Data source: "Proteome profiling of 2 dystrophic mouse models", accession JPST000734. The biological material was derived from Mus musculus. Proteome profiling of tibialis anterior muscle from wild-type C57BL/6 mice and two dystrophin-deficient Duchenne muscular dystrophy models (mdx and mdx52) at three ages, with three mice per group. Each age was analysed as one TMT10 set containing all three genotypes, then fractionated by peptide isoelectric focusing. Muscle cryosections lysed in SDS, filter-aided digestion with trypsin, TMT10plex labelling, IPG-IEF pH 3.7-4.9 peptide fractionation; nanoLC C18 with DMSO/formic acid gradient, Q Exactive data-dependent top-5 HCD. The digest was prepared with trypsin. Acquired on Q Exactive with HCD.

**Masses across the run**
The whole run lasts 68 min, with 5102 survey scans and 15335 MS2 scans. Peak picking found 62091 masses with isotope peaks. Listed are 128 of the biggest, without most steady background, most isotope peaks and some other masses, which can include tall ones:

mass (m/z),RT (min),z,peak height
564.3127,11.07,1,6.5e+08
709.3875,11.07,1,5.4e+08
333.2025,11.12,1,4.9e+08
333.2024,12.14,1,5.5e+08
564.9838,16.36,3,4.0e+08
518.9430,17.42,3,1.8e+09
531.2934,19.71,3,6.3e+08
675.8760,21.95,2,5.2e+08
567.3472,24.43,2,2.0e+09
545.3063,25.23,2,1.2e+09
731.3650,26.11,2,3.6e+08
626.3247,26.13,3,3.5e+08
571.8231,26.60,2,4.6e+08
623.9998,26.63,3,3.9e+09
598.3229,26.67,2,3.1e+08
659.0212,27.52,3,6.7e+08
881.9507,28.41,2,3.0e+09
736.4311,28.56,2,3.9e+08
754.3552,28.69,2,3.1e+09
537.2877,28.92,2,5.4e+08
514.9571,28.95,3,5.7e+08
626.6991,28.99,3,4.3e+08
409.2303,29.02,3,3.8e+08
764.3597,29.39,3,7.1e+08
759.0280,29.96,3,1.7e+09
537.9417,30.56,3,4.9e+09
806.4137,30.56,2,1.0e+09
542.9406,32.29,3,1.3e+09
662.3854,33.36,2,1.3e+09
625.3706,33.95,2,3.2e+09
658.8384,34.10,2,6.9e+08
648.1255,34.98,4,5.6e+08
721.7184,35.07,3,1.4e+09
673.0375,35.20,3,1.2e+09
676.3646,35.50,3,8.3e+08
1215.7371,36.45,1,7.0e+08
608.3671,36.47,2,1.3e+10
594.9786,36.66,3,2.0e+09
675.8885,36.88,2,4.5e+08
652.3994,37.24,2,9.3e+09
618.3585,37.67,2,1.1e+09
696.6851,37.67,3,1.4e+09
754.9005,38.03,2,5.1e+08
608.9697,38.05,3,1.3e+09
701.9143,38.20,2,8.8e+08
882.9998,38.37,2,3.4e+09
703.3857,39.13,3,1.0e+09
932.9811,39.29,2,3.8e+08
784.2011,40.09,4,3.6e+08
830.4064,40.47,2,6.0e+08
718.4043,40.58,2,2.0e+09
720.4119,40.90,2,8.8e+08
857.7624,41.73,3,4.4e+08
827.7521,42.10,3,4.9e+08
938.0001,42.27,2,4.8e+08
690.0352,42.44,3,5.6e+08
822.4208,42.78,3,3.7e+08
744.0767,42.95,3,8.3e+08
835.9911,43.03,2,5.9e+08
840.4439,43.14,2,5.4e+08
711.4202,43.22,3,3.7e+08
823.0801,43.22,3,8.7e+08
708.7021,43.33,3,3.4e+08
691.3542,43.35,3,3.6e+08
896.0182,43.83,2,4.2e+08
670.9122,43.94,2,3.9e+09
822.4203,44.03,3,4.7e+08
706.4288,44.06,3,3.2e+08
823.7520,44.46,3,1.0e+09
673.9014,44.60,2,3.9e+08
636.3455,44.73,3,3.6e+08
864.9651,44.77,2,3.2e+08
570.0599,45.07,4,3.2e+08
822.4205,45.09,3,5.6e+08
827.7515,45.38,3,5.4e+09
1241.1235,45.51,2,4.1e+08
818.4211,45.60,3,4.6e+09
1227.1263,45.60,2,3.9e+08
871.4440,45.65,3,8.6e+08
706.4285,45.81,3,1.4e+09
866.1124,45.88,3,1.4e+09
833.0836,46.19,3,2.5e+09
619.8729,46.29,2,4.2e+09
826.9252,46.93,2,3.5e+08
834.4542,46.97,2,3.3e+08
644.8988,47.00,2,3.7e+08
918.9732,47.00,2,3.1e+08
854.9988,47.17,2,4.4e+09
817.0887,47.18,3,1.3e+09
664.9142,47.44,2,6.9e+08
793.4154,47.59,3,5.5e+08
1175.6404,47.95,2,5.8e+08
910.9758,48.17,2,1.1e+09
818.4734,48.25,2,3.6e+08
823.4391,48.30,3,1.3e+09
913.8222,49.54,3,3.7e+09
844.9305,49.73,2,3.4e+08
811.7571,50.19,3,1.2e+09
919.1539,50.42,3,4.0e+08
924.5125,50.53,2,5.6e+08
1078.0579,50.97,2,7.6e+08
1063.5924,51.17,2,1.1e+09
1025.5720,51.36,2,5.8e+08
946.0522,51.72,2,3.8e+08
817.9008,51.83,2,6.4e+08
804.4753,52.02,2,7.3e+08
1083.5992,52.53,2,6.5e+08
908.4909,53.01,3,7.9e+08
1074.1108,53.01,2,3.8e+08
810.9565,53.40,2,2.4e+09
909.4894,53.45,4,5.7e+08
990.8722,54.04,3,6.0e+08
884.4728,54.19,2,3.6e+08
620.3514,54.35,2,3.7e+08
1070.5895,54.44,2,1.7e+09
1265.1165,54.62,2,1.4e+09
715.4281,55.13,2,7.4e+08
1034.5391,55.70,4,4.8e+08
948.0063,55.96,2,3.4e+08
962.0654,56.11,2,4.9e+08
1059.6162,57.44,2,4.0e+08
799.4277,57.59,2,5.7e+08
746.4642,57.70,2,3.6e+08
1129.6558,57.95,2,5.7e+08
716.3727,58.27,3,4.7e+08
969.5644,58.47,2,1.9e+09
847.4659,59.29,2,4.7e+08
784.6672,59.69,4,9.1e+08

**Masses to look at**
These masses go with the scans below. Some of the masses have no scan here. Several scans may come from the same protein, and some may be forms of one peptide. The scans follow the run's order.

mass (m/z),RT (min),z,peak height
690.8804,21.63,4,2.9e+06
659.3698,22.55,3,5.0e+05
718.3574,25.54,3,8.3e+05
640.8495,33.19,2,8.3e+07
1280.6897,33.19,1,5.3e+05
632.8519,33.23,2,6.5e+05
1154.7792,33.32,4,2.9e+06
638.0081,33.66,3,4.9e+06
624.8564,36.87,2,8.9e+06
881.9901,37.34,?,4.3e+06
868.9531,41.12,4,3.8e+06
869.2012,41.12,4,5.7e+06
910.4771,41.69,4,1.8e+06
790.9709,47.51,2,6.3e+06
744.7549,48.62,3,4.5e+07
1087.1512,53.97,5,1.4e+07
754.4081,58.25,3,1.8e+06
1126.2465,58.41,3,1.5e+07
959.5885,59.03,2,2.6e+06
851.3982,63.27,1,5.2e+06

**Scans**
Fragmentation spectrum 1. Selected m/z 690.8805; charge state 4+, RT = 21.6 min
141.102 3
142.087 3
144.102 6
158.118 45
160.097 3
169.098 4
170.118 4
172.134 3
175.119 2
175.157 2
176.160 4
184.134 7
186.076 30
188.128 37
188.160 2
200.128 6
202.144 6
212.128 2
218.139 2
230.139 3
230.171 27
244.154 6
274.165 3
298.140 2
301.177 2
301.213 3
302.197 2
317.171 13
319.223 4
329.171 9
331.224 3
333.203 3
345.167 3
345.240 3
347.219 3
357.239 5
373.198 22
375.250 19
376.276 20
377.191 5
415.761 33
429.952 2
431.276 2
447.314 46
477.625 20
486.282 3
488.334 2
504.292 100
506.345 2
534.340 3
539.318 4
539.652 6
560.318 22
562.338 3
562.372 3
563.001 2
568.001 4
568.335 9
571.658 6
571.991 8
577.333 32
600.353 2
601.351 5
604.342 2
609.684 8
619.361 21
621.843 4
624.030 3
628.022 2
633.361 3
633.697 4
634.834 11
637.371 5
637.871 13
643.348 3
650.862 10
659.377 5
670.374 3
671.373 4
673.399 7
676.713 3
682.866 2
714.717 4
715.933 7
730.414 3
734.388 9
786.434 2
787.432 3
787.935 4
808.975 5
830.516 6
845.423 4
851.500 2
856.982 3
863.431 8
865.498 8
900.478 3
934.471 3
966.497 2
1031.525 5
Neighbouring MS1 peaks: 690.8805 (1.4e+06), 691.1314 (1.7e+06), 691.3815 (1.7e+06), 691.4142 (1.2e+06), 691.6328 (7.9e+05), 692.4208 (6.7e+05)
Fragment assignments: 376.276 = y1, 447.314 = y2, 562.338 = y3, 619.361 = y4, 734.388 = y5, 863.431 = y6, 934.471 = y7, 1031.525 = y8, 830.516 = b4, 415.761 = b4 2+, 715.933 = b8 2+, 477.625 = b8 3+, 539.318 = b10 3+, 865.498 = b11 2+, 577.333 = b11 3+, 609.684 = b12 3+, 633.361 = b13 3+, 714.717 = b15 3+, 601.351 = y4-H2O, 301.177 = y4-H2O 2+, 845.423 = y6-H2O, 856.982 = b11-NH3 2+, 298.140 = PAE internal, 230.171 = cleaved tag, 539.652 = b10 3+ M+1, 633.697 = b13 3+ M+1
Peptide call: (+229.16)-GK(+229.16)ADAGK(+229.16)DANNPAEN(+0.98)GDAK(+229.16) - 99%

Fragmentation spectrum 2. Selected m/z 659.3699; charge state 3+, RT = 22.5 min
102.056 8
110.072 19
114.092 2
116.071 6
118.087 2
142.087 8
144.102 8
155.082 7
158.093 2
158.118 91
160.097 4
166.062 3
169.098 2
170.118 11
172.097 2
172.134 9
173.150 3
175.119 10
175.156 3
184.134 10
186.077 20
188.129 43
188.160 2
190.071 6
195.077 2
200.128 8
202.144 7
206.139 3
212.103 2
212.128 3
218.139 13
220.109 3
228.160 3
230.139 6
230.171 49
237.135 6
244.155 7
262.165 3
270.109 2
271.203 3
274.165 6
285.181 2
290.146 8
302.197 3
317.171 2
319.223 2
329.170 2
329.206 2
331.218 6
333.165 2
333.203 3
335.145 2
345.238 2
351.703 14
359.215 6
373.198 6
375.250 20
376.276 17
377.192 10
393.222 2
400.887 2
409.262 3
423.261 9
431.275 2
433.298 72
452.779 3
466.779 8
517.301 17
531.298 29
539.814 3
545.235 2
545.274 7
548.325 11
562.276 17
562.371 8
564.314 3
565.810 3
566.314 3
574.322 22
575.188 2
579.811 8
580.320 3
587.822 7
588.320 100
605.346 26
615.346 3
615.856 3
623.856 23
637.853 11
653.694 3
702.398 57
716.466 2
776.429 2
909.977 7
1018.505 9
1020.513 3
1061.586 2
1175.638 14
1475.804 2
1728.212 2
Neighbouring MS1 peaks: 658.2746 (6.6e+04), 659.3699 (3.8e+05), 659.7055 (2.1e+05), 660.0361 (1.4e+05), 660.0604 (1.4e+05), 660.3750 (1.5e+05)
Fragment assignments: 376.276 = y1, 433.298 = y2, 548.325 = y3, 605.346 = y4, 702.398 = y5, 351.703 = y5 2+, 359.215 = b1, 716.466 = b2, 423.261 = b3 2+, 466.779 = b4 2+, 1061.586 = b5, 531.298 = b5 2+, 1175.638 = b6, 588.320 = b6 2+, 637.853 = b7 2+, 579.811 = b6-NH3 2+, 331.218 = a1, 653.694 = precursor-NH3 3+, 270.109 = PGD internal, 102.056 = imm E, 230.171 = cleaved tag
Peptide call: (+229.16)-EK(+229.16)ESENVPGDGK(+229.16) - 99%

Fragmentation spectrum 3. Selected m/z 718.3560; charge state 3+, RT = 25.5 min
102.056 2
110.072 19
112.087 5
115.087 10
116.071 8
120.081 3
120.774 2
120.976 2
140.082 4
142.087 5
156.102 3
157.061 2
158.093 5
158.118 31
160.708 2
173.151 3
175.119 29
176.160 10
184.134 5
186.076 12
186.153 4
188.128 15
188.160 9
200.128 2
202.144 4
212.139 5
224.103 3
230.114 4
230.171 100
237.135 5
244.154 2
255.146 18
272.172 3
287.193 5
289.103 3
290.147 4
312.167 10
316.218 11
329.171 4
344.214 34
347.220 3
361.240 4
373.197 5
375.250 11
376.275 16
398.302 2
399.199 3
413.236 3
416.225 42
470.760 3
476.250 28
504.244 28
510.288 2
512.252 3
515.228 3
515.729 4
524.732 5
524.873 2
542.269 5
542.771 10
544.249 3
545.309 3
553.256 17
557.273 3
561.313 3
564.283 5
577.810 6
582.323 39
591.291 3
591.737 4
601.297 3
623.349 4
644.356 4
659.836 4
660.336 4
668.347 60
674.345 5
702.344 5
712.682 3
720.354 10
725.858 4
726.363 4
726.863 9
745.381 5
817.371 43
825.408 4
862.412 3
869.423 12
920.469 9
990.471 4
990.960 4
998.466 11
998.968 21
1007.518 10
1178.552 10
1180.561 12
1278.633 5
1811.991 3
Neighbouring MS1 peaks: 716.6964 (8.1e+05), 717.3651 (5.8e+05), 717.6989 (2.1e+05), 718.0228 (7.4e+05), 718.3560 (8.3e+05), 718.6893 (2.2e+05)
Fragment assignments: 175.119 = y1, 272.172 = y2, 416.225 = y4, 582.323 = y8 2+, 668.347 = y10 2+, 725.858 = y11 2+, 344.214 = b1, 504.244 = b2, 601.297 = b3, 702.344 = b4, 817.371 = b5, 158.093 = y1-NH3, 255.146 = y2-NH3, 312.167 = y3-NH3, 399.199 = y4-NH3, 659.836 = y10-NH3 2+, 316.218 = a1, 476.250 = a2, 674.345 = a4, 644.356 = GDK(+229.16)N internal, 102.056 = imm E, 112.087 = imm R-NH3, 120.081 = imm F, 230.171 = cleaved tag, 660.336 = y10-NH3 2+ M+1, 726.363 = y11 2+ M+1
Peptide call: (+229.16)-NC(+57.02)PTN(+0.98)GDK(+229.16)NFESGPR selected as M+1 - 90%

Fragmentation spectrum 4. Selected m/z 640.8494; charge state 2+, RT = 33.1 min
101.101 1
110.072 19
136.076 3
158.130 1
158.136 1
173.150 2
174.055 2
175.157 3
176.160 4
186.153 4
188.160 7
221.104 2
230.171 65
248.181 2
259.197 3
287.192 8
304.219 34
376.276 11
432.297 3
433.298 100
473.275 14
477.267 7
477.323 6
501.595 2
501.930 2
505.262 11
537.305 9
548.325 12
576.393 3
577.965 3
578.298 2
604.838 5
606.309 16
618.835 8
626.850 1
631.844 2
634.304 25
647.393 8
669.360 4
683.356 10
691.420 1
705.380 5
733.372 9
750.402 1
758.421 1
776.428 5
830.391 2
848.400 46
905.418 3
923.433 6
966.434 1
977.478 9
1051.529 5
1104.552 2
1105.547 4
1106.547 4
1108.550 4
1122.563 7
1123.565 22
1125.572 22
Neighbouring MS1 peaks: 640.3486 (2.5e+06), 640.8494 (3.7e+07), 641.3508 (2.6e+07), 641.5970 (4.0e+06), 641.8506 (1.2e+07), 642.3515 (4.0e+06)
Fragment assignments: 376.276 = y1, 433.298 = y2, 548.325 = y3, 647.393 = y4, 287.192 = b1, 505.262 = b2, 634.304 = b3, 733.372 = b4, 848.400 = b5, 905.418 = b6, 758.421 = y5-H2O, 977.478 = y6-NH3, 830.391 = b5-H2O, 259.197 = a1, 477.267 = a2, 606.309 = a3, 705.380 = a4, 631.844 = precursor-H2O 2+, 230.171 = cleaved tag
Peptide call: (+229.16)-GW(+31.99)EVDGK(+229.16) - 90%

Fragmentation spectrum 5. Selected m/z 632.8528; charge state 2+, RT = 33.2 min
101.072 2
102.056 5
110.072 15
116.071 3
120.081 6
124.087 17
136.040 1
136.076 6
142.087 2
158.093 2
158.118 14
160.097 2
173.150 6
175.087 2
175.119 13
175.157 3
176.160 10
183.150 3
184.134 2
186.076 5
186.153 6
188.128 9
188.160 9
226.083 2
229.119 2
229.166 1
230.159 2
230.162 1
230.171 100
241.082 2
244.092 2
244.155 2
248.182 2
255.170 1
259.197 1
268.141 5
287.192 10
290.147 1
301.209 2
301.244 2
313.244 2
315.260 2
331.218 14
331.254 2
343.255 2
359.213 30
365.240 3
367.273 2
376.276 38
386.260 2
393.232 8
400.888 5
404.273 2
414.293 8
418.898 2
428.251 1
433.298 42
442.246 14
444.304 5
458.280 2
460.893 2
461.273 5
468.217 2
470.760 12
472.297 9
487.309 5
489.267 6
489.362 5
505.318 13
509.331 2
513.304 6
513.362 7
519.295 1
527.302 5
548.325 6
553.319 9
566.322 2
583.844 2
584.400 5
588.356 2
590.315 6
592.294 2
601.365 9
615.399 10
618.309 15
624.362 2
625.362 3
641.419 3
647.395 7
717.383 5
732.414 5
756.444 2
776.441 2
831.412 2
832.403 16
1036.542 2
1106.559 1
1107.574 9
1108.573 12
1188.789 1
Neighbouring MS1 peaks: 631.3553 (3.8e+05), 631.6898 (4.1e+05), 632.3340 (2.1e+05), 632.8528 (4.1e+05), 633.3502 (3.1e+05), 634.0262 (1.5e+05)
Relative to scan 4, the neutral mass is about 15.99 Da lighter. The peaks in common include that scan's b1, y1, y2, y3 and y4. Shifted by that mass: scan 4's b2 to 489.267, b3 to 618.309, b4 to 717.383, b5 to 832.403.
Fragment assignments: 376.276 = y1, 433.298 = y2, 548.325 = y3, 647.395 = y4, 776.441 = y5, 287.192 = b1, 489.267 = b2, 618.309 = b3, 717.383 = b4, 832.403 = b5, 259.197 = a1, 461.273 = a2, 590.315 = a3, 102.056 = imm E, 230.171 = cleaved tag
Peptide call: (+229.16)-GW(+15.99)EVDGK(+229.16) - 90%

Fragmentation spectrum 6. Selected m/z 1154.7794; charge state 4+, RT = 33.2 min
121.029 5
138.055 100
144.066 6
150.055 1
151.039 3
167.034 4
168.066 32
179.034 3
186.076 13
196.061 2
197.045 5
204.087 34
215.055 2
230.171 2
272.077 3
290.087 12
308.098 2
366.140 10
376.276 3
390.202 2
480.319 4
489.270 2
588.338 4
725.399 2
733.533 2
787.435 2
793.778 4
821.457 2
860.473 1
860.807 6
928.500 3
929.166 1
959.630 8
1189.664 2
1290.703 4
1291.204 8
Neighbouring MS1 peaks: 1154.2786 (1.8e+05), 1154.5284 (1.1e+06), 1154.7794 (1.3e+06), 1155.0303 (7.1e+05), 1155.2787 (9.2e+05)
Fragment assignments: 376.276 = y1, 733.533 = y2, 959.630 = y4, 480.319 = y4 2+, 390.202 = b1, 489.270 = b2, 588.338 = b3, 725.399 = b4, 138.055 = oxonium HexNAc fragment, 144.066 = oxonium HexNAc fragment, 168.066 = oxonium HexNAc-2H2O, 186.076 = oxonium HexNAc-H2O, 204.087 = oxonium HexNAc, 290.087 = oxonium NeuGc-H2O, 308.098 = oxonium NeuGc, 366.140 = oxonium HexHexNAc, 860.807 = Y1 3+, 928.500 = Y2 3+, 1290.703 = Y1 2+, 230.171 = cleaved tag, 1291.204 = Y1 2+ M+1
Peptide call: (+229.16)-C(+57.02)VVHYEN(+2236.76)STVPEK(+229.16)K(+229.16) selected as M+2 - 90%

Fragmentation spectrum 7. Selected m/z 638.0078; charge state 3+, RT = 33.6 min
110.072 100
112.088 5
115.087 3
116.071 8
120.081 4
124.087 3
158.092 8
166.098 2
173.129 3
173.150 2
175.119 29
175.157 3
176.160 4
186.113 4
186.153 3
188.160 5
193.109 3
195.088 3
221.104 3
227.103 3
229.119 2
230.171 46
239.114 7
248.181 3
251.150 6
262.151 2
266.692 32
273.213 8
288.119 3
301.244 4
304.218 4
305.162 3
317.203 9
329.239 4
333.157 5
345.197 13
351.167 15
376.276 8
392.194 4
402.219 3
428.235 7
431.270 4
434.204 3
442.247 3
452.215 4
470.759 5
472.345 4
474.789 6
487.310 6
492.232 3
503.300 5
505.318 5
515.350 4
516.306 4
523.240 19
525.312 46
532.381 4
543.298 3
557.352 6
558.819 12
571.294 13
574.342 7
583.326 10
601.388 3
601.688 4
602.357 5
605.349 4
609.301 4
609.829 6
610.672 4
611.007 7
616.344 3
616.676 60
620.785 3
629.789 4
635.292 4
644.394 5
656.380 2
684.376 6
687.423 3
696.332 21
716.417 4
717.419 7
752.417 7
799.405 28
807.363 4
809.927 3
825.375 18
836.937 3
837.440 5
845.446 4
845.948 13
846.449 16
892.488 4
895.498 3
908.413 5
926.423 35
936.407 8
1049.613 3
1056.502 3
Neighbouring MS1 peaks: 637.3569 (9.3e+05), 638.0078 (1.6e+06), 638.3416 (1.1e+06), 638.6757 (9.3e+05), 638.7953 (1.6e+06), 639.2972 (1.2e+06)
Fragment assignments: 175.119 = y1, 532.381 = y2, 266.692 = y2 2+, 431.270 = y5 2+, 474.789 = y6 2+, 1049.613 = y7, 525.312 = y7 2+, 345.197 = b1, 492.232 = b2, 635.292 = b3, 158.092 = y1-NH3, 515.350 = y2-NH3, 644.394 = y3-NH3, 516.306 = y7-H2O 2+, 428.235 = b2-CH4SO, 571.294 = b3-CH4SO, 684.376 = b4-CH4SO, 799.405 = b5-CH4SO, 317.203 = a1, 616.676 = precursor-CH4SO 3+, 112.088 = imm R-NH3, 230.171 = cleaved tag
Peptide call: (+229.16)-DM(+15.99)E(+14.02)LDTSSIEK(+229.16)R - 90%

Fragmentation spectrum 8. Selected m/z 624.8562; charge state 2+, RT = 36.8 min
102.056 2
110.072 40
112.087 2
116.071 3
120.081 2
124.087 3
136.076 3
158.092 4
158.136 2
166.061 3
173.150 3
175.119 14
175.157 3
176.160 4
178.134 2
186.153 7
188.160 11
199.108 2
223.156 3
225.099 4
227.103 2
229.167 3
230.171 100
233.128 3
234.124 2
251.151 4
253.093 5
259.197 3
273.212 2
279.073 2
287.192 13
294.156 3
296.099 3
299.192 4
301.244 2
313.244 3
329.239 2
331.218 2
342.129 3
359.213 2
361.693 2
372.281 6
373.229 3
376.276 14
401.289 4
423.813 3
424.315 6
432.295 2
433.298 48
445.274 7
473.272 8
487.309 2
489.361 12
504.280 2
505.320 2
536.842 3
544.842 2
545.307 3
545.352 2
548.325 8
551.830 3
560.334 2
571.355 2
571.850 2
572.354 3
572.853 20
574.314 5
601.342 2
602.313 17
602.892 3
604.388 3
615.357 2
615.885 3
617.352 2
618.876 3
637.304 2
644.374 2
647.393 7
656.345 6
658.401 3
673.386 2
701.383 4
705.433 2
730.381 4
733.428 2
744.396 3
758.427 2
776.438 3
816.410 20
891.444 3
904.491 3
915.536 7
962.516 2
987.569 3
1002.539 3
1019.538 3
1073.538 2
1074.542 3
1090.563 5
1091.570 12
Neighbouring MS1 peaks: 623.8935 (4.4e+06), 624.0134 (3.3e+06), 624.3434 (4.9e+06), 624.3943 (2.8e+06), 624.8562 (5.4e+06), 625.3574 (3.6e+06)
Relative to scan 5, this peptide measures about 15.99 Da lighter. Shared peaks include that scan's b1, y1, y2, y3, y4 and y5. Moved by the same mass: scan 5's b2 to 473.272, b3 to 602.313, b4 to 701.383, b5 to 816.410.
Fragment assignments: 376.276 = y1, 433.298 = y2, 548.325 = y3, 647.393 = y4, 776.438 = y5, 962.516 = y6, 287.192 = b1, 473.272 = b2, 602.313 = b3, 701.383 = b4, 816.410 = b5, 758.427 = y5-H2O, 259.197 = a1, 445.274 = a2, 574.314 = a3, 673.386 = a4, 102.056 = imm E, 230.171 = cleaved tag
Peptide call: (+229.16)-GWEVDGK(+229.16) - 99%

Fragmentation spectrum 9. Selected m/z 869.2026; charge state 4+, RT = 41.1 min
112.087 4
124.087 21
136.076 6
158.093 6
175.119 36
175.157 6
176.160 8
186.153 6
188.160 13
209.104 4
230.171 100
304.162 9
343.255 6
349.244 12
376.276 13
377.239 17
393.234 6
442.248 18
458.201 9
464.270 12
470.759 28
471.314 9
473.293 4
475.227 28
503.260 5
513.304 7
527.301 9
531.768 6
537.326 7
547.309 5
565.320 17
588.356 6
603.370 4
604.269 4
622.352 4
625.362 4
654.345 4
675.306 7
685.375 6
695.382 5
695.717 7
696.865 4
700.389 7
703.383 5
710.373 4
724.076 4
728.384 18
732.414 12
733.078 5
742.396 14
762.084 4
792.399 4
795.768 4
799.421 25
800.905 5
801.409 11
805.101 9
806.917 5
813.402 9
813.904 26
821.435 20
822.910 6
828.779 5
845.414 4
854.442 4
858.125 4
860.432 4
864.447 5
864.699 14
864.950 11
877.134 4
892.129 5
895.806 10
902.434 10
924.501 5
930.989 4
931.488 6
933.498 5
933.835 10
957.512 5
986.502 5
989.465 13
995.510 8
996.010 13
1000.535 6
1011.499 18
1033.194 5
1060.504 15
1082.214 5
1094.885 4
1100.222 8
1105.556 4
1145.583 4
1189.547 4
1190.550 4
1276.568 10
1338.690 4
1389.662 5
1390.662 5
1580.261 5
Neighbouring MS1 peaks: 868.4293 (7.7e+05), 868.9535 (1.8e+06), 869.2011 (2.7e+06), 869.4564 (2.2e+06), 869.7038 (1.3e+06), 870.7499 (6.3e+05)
Fragment assignments: 175.119 = y1, 304.162 = y2, 475.227 = y4, 604.269 = y5, 675.306 = y6, 845.414 = y8, 902.434 = y9, 989.465 = y10, 1060.504 = y11, 1189.547 = y12, 1276.568 = y13, 1389.662 = y14, 930.989 = y16 2+, 995.510 = y17 2+, 821.435 = y19 3+, 892.129 = y21 3+, 377.239 = b1, 464.270 = b2, 565.320 = b3, 728.384 = b4, 799.421 = b5, 1011.499 = b7, 742.396 = b9 2+, 806.917 = b10 2+, 695.382 = b12 3+, 733.078 = b13 3+, 762.084 = b14 3+, 805.101 = b15 3+, 828.779 = b16 3+, 895.806 = b19 3+, 933.498 = b20 3+, 1100.222 = b25 3+, 158.093 = y1-NH3, 458.201 = y4-NH3, 986.502 = y17-H2O 2+, 547.309 = b3-H2O, 710.373 = b4-H2O, 349.244 = a1, 537.326 = a3, 700.389 = a4, 864.447 = precursor-H2O 4+, 864.699 = precursor-NH3 4+, 473.293 = DK(+229.16) internal, 685.375 = PDK(+229.16)D internal, 112.087 = imm R-NH3, 136.076 = imm Y, 230.171 = cleaved tag, 695.717 = b12 3+ M+1, 864.950 = precursor-NH3 4+ M+1, 931.488 = y16 2+ M+1, 933.835 = b20 3+ M+1, 996.010 = y17 2+ M+1, 1190.550 = y12 M+1, 1390.662 = y14 M+1
Peptide call: (+229.16)-FSTYAPDK(+229.16)DENK(+229.16)LSEASGGLAENGER selected as M+1 - 99%

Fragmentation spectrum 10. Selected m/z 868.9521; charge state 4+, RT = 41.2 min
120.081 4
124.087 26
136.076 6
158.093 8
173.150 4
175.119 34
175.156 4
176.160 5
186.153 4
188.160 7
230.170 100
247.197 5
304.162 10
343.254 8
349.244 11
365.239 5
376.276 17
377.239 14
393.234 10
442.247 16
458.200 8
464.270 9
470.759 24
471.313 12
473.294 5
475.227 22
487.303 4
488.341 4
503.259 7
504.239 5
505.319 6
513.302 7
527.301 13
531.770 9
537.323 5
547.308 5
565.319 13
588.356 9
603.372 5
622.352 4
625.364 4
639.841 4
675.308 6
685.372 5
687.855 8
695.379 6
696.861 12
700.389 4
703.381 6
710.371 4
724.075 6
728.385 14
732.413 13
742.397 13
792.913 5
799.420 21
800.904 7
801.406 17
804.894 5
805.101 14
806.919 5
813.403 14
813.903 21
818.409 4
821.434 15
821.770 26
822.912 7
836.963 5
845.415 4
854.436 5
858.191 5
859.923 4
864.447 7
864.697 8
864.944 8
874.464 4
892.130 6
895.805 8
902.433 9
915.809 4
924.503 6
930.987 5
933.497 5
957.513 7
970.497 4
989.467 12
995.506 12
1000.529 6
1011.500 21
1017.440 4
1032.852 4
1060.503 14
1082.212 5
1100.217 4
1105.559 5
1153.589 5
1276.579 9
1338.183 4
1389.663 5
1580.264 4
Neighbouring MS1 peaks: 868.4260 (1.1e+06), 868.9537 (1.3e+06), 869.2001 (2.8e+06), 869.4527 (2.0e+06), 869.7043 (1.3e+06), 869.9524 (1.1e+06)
Fragment assignments: 175.119 = y1, 304.162 = y2, 475.227 = y4, 675.308 = y6, 845.415 = y8, 902.433 = y9, 989.467 = y10, 1060.503 = y11, 1276.579 = y13, 1389.663 = y14, 930.987 = y16 2+, 995.506 = y17 2+, 821.434 = y19 3+, 892.130 = y21 3+, 915.809 = y22 3+, 1032.852 = y25 3+, 377.239 = b1, 464.270 = b2, 565.319 = b3, 728.385 = b4, 799.420 = b5, 1011.500 = b7, 742.397 = b9 2+, 806.919 = b10 2+, 695.379 = b12 3+, 805.101 = b15 3+, 895.805 = b19 3+, 933.497 = b20 3+, 158.093 = y1-NH3, 458.200 = y4-NH3, 547.308 = b3-H2O, 710.371 = b4-H2O, 349.244 = a1, 537.323 = a3, 700.389 = a4, 864.447 = precursor-H2O 4+, 864.697 = precursor-NH3 4+, 473.294 = DK(+229.16) internal, 685.372 = PDK(+229.16)D internal, 120.081 = imm F, 136.076 = imm Y, 230.170 = cleaved tag, 821.770 = y19 3+ M+1, 864.944 = precursor-NH3 4+ M+1
Peptide call: (+229.16)-FSTYAPDK(+229.16)DENK(+229.16)LSEASGGLAENGER - 99%

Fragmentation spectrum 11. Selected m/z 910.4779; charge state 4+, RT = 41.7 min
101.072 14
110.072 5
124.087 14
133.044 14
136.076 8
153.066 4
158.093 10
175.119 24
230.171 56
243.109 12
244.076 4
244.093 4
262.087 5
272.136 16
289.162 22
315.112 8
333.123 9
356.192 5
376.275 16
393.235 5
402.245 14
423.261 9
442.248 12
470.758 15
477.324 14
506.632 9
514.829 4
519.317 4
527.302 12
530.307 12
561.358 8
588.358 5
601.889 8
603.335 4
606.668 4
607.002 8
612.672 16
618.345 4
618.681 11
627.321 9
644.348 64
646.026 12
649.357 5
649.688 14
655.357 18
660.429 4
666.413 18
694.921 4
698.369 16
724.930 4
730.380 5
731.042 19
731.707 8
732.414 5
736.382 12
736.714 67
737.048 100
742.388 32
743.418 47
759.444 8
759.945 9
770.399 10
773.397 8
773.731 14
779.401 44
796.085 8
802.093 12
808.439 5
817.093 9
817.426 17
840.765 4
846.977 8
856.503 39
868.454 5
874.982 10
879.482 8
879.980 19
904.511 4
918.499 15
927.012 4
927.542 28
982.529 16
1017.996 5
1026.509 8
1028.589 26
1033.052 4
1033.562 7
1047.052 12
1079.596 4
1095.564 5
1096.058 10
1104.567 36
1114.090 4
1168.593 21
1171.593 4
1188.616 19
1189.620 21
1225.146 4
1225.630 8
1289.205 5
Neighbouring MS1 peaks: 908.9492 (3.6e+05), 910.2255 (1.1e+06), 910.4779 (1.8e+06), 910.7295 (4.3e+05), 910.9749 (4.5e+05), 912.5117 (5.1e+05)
Fragment assignments: 175.119 = y1, 289.162 = y2, 402.245 = y3, 530.307 = y4, 644.348 = y5, 743.418 = y6, 856.503 = y7, 927.542 = y8, 1028.589 = y9, 1188.616 = y10, 423.261 = b3 2+, 601.889 = b4 2+, 666.413 = b5 2+, 694.921 = b6 2+, 759.444 = b7 2+, 506.632 = b7 3+, 874.982 = b10 2+, 918.499 = b11 2+, 612.672 = b11 3+, 982.529 = b12 2+, 655.357 = b12 3+, 1047.052 = b13 2+, 698.369 = b13 3+, 1104.567 = b14 2+, 736.714 = b14 3+, 1168.593 = b15 2+, 779.401 = b15 3+, 1225.146 = b16 2+, 817.093 = b16 3+, 158.093 = y1-NH3, 272.136 = y2-NH3, 627.321 = y5-NH3, 1171.593 = y10-NH3, 1095.564 = b14-H2O 2+, 1096.058 = b14-NH3 2+, 243.109 = NQ internal, 244.076 = C(+57.02)T-H2O internal, 244.093 = DQ internal, 262.087 = C(+57.02)T internal, 315.112 = C(+57.02)TA-H2O internal, 333.123 = C(+57.02)TA internal, 356.192 = NQL internal, 101.072 = imm Q, 133.044 = imm C(cam), 230.171 = cleaved tag, 737.048 = b14 3+ M+1, 759.945 = b7 2+ M+1, 817.426 = b16 3+ M+1, 1189.620 = y10 M+1
Peptide call: (+229.16)-EK(+229.16)EK(+229.16)EGESSGSQEDQLC(+57.02)TALVNQLNR selected as M+2 - 99%

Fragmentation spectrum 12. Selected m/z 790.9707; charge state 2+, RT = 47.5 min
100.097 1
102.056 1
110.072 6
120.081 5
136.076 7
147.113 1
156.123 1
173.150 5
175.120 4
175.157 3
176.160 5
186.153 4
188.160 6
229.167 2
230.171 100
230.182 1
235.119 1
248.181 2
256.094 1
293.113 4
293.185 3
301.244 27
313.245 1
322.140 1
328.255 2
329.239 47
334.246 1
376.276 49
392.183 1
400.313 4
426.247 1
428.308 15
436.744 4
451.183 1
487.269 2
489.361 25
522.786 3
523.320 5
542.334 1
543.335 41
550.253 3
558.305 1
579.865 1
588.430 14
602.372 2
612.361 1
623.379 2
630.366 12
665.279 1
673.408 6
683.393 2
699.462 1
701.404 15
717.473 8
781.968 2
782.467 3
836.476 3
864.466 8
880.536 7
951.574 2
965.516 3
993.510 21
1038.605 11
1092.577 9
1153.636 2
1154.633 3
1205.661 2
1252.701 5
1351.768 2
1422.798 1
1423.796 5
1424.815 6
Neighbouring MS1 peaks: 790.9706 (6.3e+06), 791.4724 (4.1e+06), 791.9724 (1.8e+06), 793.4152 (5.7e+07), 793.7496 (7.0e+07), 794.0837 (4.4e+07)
Fragment assignments: 376.276 = y1, 489.361 = y2, 588.430 = y3, 717.473 = y4, 880.536 = y5, 951.574 = y6, 1038.605 = y7, 1153.636 = y8, 1252.701 = y9, 329.239 = b1, 428.308 = b2, 543.335 = b3, 630.366 = b4, 701.404 = b5, 864.466 = b6, 993.510 = b7, 1092.577 = b8, 1205.661 = b9, 699.462 = y4-H2O, 612.361 = b4-H2O, 683.393 = b5-H2O, 301.244 = a1, 400.313 = a2, 602.372 = a4, 673.408 = a5, 836.476 = a6, 965.516 = a7, 781.968 = precursor-H2O 2+, 293.113 = YE internal, 322.140 = SAY internal, 392.183 = YEV internal, 451.183 = SAYE internal, 102.056 = imm E, 136.076 = imm Y, 230.171 = cleaved tag, 782.467 = precursor-H2O 2+ M+1, 1154.633 = y8 M+1
Peptide call: (+229.16)-VVDSAYEVIK(+229.16) - 99%

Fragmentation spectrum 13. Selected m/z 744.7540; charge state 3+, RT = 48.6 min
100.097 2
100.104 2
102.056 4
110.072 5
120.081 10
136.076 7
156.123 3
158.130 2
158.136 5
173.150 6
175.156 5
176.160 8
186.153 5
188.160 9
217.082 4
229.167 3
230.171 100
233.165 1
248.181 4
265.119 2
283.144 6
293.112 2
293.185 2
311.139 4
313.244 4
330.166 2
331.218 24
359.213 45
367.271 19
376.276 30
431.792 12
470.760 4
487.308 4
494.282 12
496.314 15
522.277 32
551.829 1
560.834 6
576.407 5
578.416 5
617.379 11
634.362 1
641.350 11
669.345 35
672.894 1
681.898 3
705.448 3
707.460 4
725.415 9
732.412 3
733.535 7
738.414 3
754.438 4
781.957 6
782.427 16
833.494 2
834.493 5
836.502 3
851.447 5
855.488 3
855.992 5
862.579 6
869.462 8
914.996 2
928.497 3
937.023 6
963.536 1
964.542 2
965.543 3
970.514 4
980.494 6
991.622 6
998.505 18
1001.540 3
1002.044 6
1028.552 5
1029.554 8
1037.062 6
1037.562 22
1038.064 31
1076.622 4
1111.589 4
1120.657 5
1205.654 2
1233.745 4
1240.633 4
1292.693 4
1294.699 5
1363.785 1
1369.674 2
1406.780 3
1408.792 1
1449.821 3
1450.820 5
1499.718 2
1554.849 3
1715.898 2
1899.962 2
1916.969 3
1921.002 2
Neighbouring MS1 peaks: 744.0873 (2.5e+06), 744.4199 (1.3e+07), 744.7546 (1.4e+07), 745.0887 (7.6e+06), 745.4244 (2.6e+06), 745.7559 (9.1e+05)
Fragment assignments: 376.276 = y1, 733.535 = y2, 367.271 = y2 2+, 862.579 = y3, 431.792 = y3 2+, 991.622 = y4, 496.314 = y4 2+, 1120.657 = y5, 560.834 = y5 2+, 1233.745 = y6, 617.379 = y6 2+, 681.898 = y7 2+, 1449.821 = y8, 725.415 = y8 2+, 781.957 = y9 2+, 855.488 = y10 2+, 937.023 = y11 2+, 359.213 = b1, 522.277 = b2, 669.345 = b3, 782.427 = b4, 869.462 = b5, 998.505 = b6, 1111.589 = b7, 1240.633 = b8, 1369.674 = b9, 928.497 = b11 2+, 487.308 = y4-H2O 2+, 551.829 = y5-H2O 2+, 672.894 = y7-H2O 2+, 851.447 = b5-H2O, 980.494 = b6-H2O, 331.218 = a1, 494.282 = a2, 641.350 = a3, 754.438 = a4, 970.514 = a6, 738.414 = precursor-H2O 3+, 217.082 = SE internal, 283.144 = YF-CO internal, 311.139 = YF internal, 330.166 = LSE internal, 102.056 = imm E, 120.081 = imm F, 136.076 = imm Y, 230.171 = cleaved tag, 855.992 = y10 2+ M+1, 1450.820 = y8 M+1
Peptide call: (+229.16)-EYFLSEIEEEK(+229.16)K(+229.16) selected as M+1 - 99%

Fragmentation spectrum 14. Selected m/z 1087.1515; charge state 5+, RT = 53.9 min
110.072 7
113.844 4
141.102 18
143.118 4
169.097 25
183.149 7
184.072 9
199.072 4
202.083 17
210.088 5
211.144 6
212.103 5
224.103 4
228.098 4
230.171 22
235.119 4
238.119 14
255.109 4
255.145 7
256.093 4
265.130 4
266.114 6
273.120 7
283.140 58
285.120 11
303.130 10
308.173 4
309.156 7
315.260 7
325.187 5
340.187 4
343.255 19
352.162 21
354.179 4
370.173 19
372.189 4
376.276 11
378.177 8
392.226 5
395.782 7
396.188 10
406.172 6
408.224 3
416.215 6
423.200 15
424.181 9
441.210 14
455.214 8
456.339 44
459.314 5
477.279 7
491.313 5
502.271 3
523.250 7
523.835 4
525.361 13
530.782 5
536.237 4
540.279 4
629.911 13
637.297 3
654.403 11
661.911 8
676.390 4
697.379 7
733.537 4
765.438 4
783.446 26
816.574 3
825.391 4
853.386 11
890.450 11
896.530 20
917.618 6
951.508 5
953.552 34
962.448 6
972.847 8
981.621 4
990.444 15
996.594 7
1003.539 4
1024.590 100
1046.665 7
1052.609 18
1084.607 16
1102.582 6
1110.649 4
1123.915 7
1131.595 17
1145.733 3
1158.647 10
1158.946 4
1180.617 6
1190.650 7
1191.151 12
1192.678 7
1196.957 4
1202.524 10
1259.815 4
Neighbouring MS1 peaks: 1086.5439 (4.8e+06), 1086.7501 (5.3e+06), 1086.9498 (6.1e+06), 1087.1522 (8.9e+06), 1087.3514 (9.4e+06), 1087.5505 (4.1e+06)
Fragment assignments: -
Peptide call: not identified

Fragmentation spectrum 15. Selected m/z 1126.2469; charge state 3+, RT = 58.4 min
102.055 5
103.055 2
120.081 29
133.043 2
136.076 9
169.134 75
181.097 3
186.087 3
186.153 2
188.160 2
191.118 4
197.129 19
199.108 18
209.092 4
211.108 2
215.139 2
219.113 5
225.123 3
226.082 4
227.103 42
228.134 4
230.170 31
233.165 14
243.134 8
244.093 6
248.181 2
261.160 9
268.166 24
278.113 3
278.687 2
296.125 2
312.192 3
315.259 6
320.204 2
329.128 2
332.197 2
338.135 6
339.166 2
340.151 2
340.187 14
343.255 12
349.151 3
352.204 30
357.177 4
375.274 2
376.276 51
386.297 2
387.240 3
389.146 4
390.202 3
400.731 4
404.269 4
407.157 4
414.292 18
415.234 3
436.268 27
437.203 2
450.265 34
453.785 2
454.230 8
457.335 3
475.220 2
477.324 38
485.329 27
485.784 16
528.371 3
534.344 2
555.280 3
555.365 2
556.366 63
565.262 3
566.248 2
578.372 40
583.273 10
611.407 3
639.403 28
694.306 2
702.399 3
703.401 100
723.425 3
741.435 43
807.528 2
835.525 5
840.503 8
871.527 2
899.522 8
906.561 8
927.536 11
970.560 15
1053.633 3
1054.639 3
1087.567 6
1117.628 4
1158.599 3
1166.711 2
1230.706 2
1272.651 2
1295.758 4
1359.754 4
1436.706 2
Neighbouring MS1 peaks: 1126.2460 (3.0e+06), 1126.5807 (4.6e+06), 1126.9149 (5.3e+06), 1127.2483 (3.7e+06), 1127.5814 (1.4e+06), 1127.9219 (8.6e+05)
Fragment assignments: 376.276 = y1, 477.324 = y2, 578.372 = y3, 741.435 = y4, 840.503 = y5, 927.536 = y6, 1087.567 = y7, 1158.599 = y8, 1272.651 = y9, 343.255 = b1, 414.292 = b2, 485.329 = b3, 556.366 = b4, 703.401 = b5, 899.522 = b7, 970.560 = b8, 1117.628 = b9, 1230.706 = b10, 1359.754 = b11, 723.425 = y4-H2O, 639.403 = b5-CH4SO, 835.525 = b7-CH4SO, 906.561 = b8-CH4SO, 1053.633 = b9-CH4SO, 1166.711 = b10-CH4SO, 1295.758 = b11-CH4SO, 315.259 = a1, 386.297 = a2, 457.335 = a3, 528.371 = a4, 871.527 = a7, 169.134 = PV-CO internal, 186.087 = NA internal, 191.118 = AF-CO internal, 197.129 = PV internal, 199.108 = EP-CO internal, 209.092 = EP-H2O internal, 215.139 = LE-CO internal, 219.113 = AF internal, 225.123 = LE-H2O internal, 226.082 = NE-H2O internal, 227.103 = EP internal, 228.134 = LN internal, 233.165 = FL-CO internal, 243.134 = LE internal, 244.093 = NE internal, 261.160 = FL internal, 268.166 = PVA internal, 278.113 = YN internal, 332.197 = AFL internal, 339.166 = ELN-H2O internal, 340.187 = LEP internal, 349.151 = YNA internal, 357.177 = ELN internal, 389.146 = NEY-H2O internal, 390.202 = FLE internal, 407.157 = NEY internal, 415.234 = PVAF internal, 454.230 = PELN internal, 583.273 = PELNE internal, 102.055 = imm E, 120.081 = imm F, 133.043 = imm C(cam), 136.076 = imm Y, 230.170 = cleaved tag, 1054.639 = b9-CH4SO M+1
Peptide call: (+229.16)-LAAAM(+15.99)PVAFLEPELNEYNAC(+57.02)SVYTTK(+229.16) - 99%

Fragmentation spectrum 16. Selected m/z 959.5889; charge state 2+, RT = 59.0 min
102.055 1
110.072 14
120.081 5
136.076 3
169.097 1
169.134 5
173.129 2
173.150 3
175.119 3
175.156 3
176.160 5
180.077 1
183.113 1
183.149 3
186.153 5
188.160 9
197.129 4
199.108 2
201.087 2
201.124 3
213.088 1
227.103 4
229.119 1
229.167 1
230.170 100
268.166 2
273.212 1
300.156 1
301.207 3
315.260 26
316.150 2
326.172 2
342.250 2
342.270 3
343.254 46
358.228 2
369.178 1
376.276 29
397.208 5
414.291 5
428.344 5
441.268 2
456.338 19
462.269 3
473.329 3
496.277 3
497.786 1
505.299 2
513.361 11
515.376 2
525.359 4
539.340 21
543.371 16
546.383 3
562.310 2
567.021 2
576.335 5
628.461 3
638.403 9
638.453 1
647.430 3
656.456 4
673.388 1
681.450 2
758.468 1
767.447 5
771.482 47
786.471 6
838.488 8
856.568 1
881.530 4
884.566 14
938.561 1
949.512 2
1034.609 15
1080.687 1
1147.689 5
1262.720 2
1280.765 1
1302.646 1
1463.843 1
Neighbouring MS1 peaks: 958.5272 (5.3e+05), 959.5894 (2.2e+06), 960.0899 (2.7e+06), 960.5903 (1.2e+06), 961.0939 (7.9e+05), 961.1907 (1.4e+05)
Fragment assignments: 376.276 = y1, 539.340 = y2, 638.403 = y3, 767.447 = y4, 838.488 = y5, 1034.609 = y7, 1147.689 = y8, 1262.720 = y9, 343.254 = b1, 456.338 = b2, 543.371 = b3, 656.456 = b4, 771.482 = b5, 884.566 = b6, 1080.687 = b8, 1280.765 = b10, 525.359 = b3-H2O, 315.260 = a1, 428.344 = a2, 515.376 = a3, 628.461 = a4, 856.568 = a6, 169.134 = PV-CO internal, 173.129 = IS-CO internal, 183.113 = IS-H2O internal, 197.129 = PV internal, 201.087 = AE internal, 201.124 = IS internal, 229.119 = LD internal, 268.166 = PVA internal, 300.156 = VAE internal, 316.150 = SLD internal, 326.172 = DLP internal, 397.208 = PVAE internal, 496.277 = PVAEV internal, 102.055 = imm E, 136.076 = imm Y, 230.170 = cleaved tag
Peptide call: (+229.16)-IISLDLPVAEVYK(+229.16) - 99%

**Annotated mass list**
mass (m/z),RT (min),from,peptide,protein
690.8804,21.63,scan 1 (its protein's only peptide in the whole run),(+229.16)-GK(+229.16)ADAGK(+229.16)DANNPAEN(+0.98)GDAK(+229.16),Hmgn2 (rests on one peptide)
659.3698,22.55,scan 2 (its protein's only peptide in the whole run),(+229.16)-EK(+229.16)ESENVPGDGK(+229.16),Rbbp6 (rests on one peptide)
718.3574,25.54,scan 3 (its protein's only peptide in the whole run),(+229.16)-NC(+57.02)PTN(+0.98)GDK(+229.16)NFESGPR selected as M+1,Rbbp6 (rests on one peptide)
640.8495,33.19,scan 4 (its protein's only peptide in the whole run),(+229.16)-GW(+31.99)EVDGK(+229.16),Stbd1 (rests on one peptide)
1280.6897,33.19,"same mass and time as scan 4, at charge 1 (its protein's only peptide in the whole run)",(+229.16)-GW(+31.99)EVDGK(+229.16),Stbd1 (rests on one peptide)
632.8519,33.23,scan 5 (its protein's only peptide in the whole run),(+229.16)-GW(+15.99)EVDGK(+229.16),Stbd1 (rests on one peptide)
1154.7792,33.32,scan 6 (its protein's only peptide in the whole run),(+229.16)-C(+57.02)VVHYEN(+2236.76)STVPEK(+229.16)K(+229.16) selected as M+2,Hp (rests on one peptide)
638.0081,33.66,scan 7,(+229.16)-DM(+15.99)E(+14.02)LDTSSIEK(+229.16)R,Ryr1
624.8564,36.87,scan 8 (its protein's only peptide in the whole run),(+229.16)-GWEVDGK(+229.16),Stbd1 (rests on one peptide)
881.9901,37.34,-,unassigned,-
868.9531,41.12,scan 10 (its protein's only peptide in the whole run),(+229.16)-FSTYAPDK(+229.16)DENK(+229.16)LSEASGGLAENGER,Zc3h15 (rests on one peptide)
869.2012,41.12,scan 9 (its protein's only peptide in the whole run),(+229.16)-FSTYAPDK(+229.16)DENK(+229.16)LSEASGGLAENGER selected as M+1,Zc3h15 (rests on one peptide)
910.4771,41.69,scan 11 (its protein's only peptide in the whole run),(+229.16)-EK(+229.16)EK(+229.16)EGESSGSQEDQLC(+57.02)TALVNQLNR selected as M+2,Ubr4 (rests on one peptide)
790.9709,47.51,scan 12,(+229.16)-VVDSAYEVIK(+229.16),Ldha (or a close relative)
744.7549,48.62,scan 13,(+229.16)-EYFLSEIEEEK(+229.16)K(+229.16) selected as M+1,Klhl41
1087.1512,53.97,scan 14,unassigned,-
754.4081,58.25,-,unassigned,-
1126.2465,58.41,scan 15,(+229.16)-LAAAM(+15.99)PVAFLEPELNEYNAC(+57.02)SVYTTK(+229.16),Ryr1
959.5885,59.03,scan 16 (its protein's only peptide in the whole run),(+229.16)-IISLDLPVAEVYK(+229.16),Ubr4 (rests on one peptide)
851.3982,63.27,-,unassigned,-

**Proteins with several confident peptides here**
- Scans 2 and 3: 2 peptides of E3 ubiquitin-protein ligase RBBP6 (Rbbp6, P97868). These scans cover residues 174-188 and 919-930 of its 1790 residues.
- Scans 7 and 15: 2 peptides of Ryanodine receptor 1 (Ryr1, E9PZQ0). These scans cover residues 2944-2955 and 3198-3223 of its 5035 residues.
- Scans 11 and 16: 2 peptides of E3 ubiquitin-protein ligase UBR4 (Ubr4, A2AN08). These scans cover residues 3373-3398 and 4411-4423 of its 5180 residues.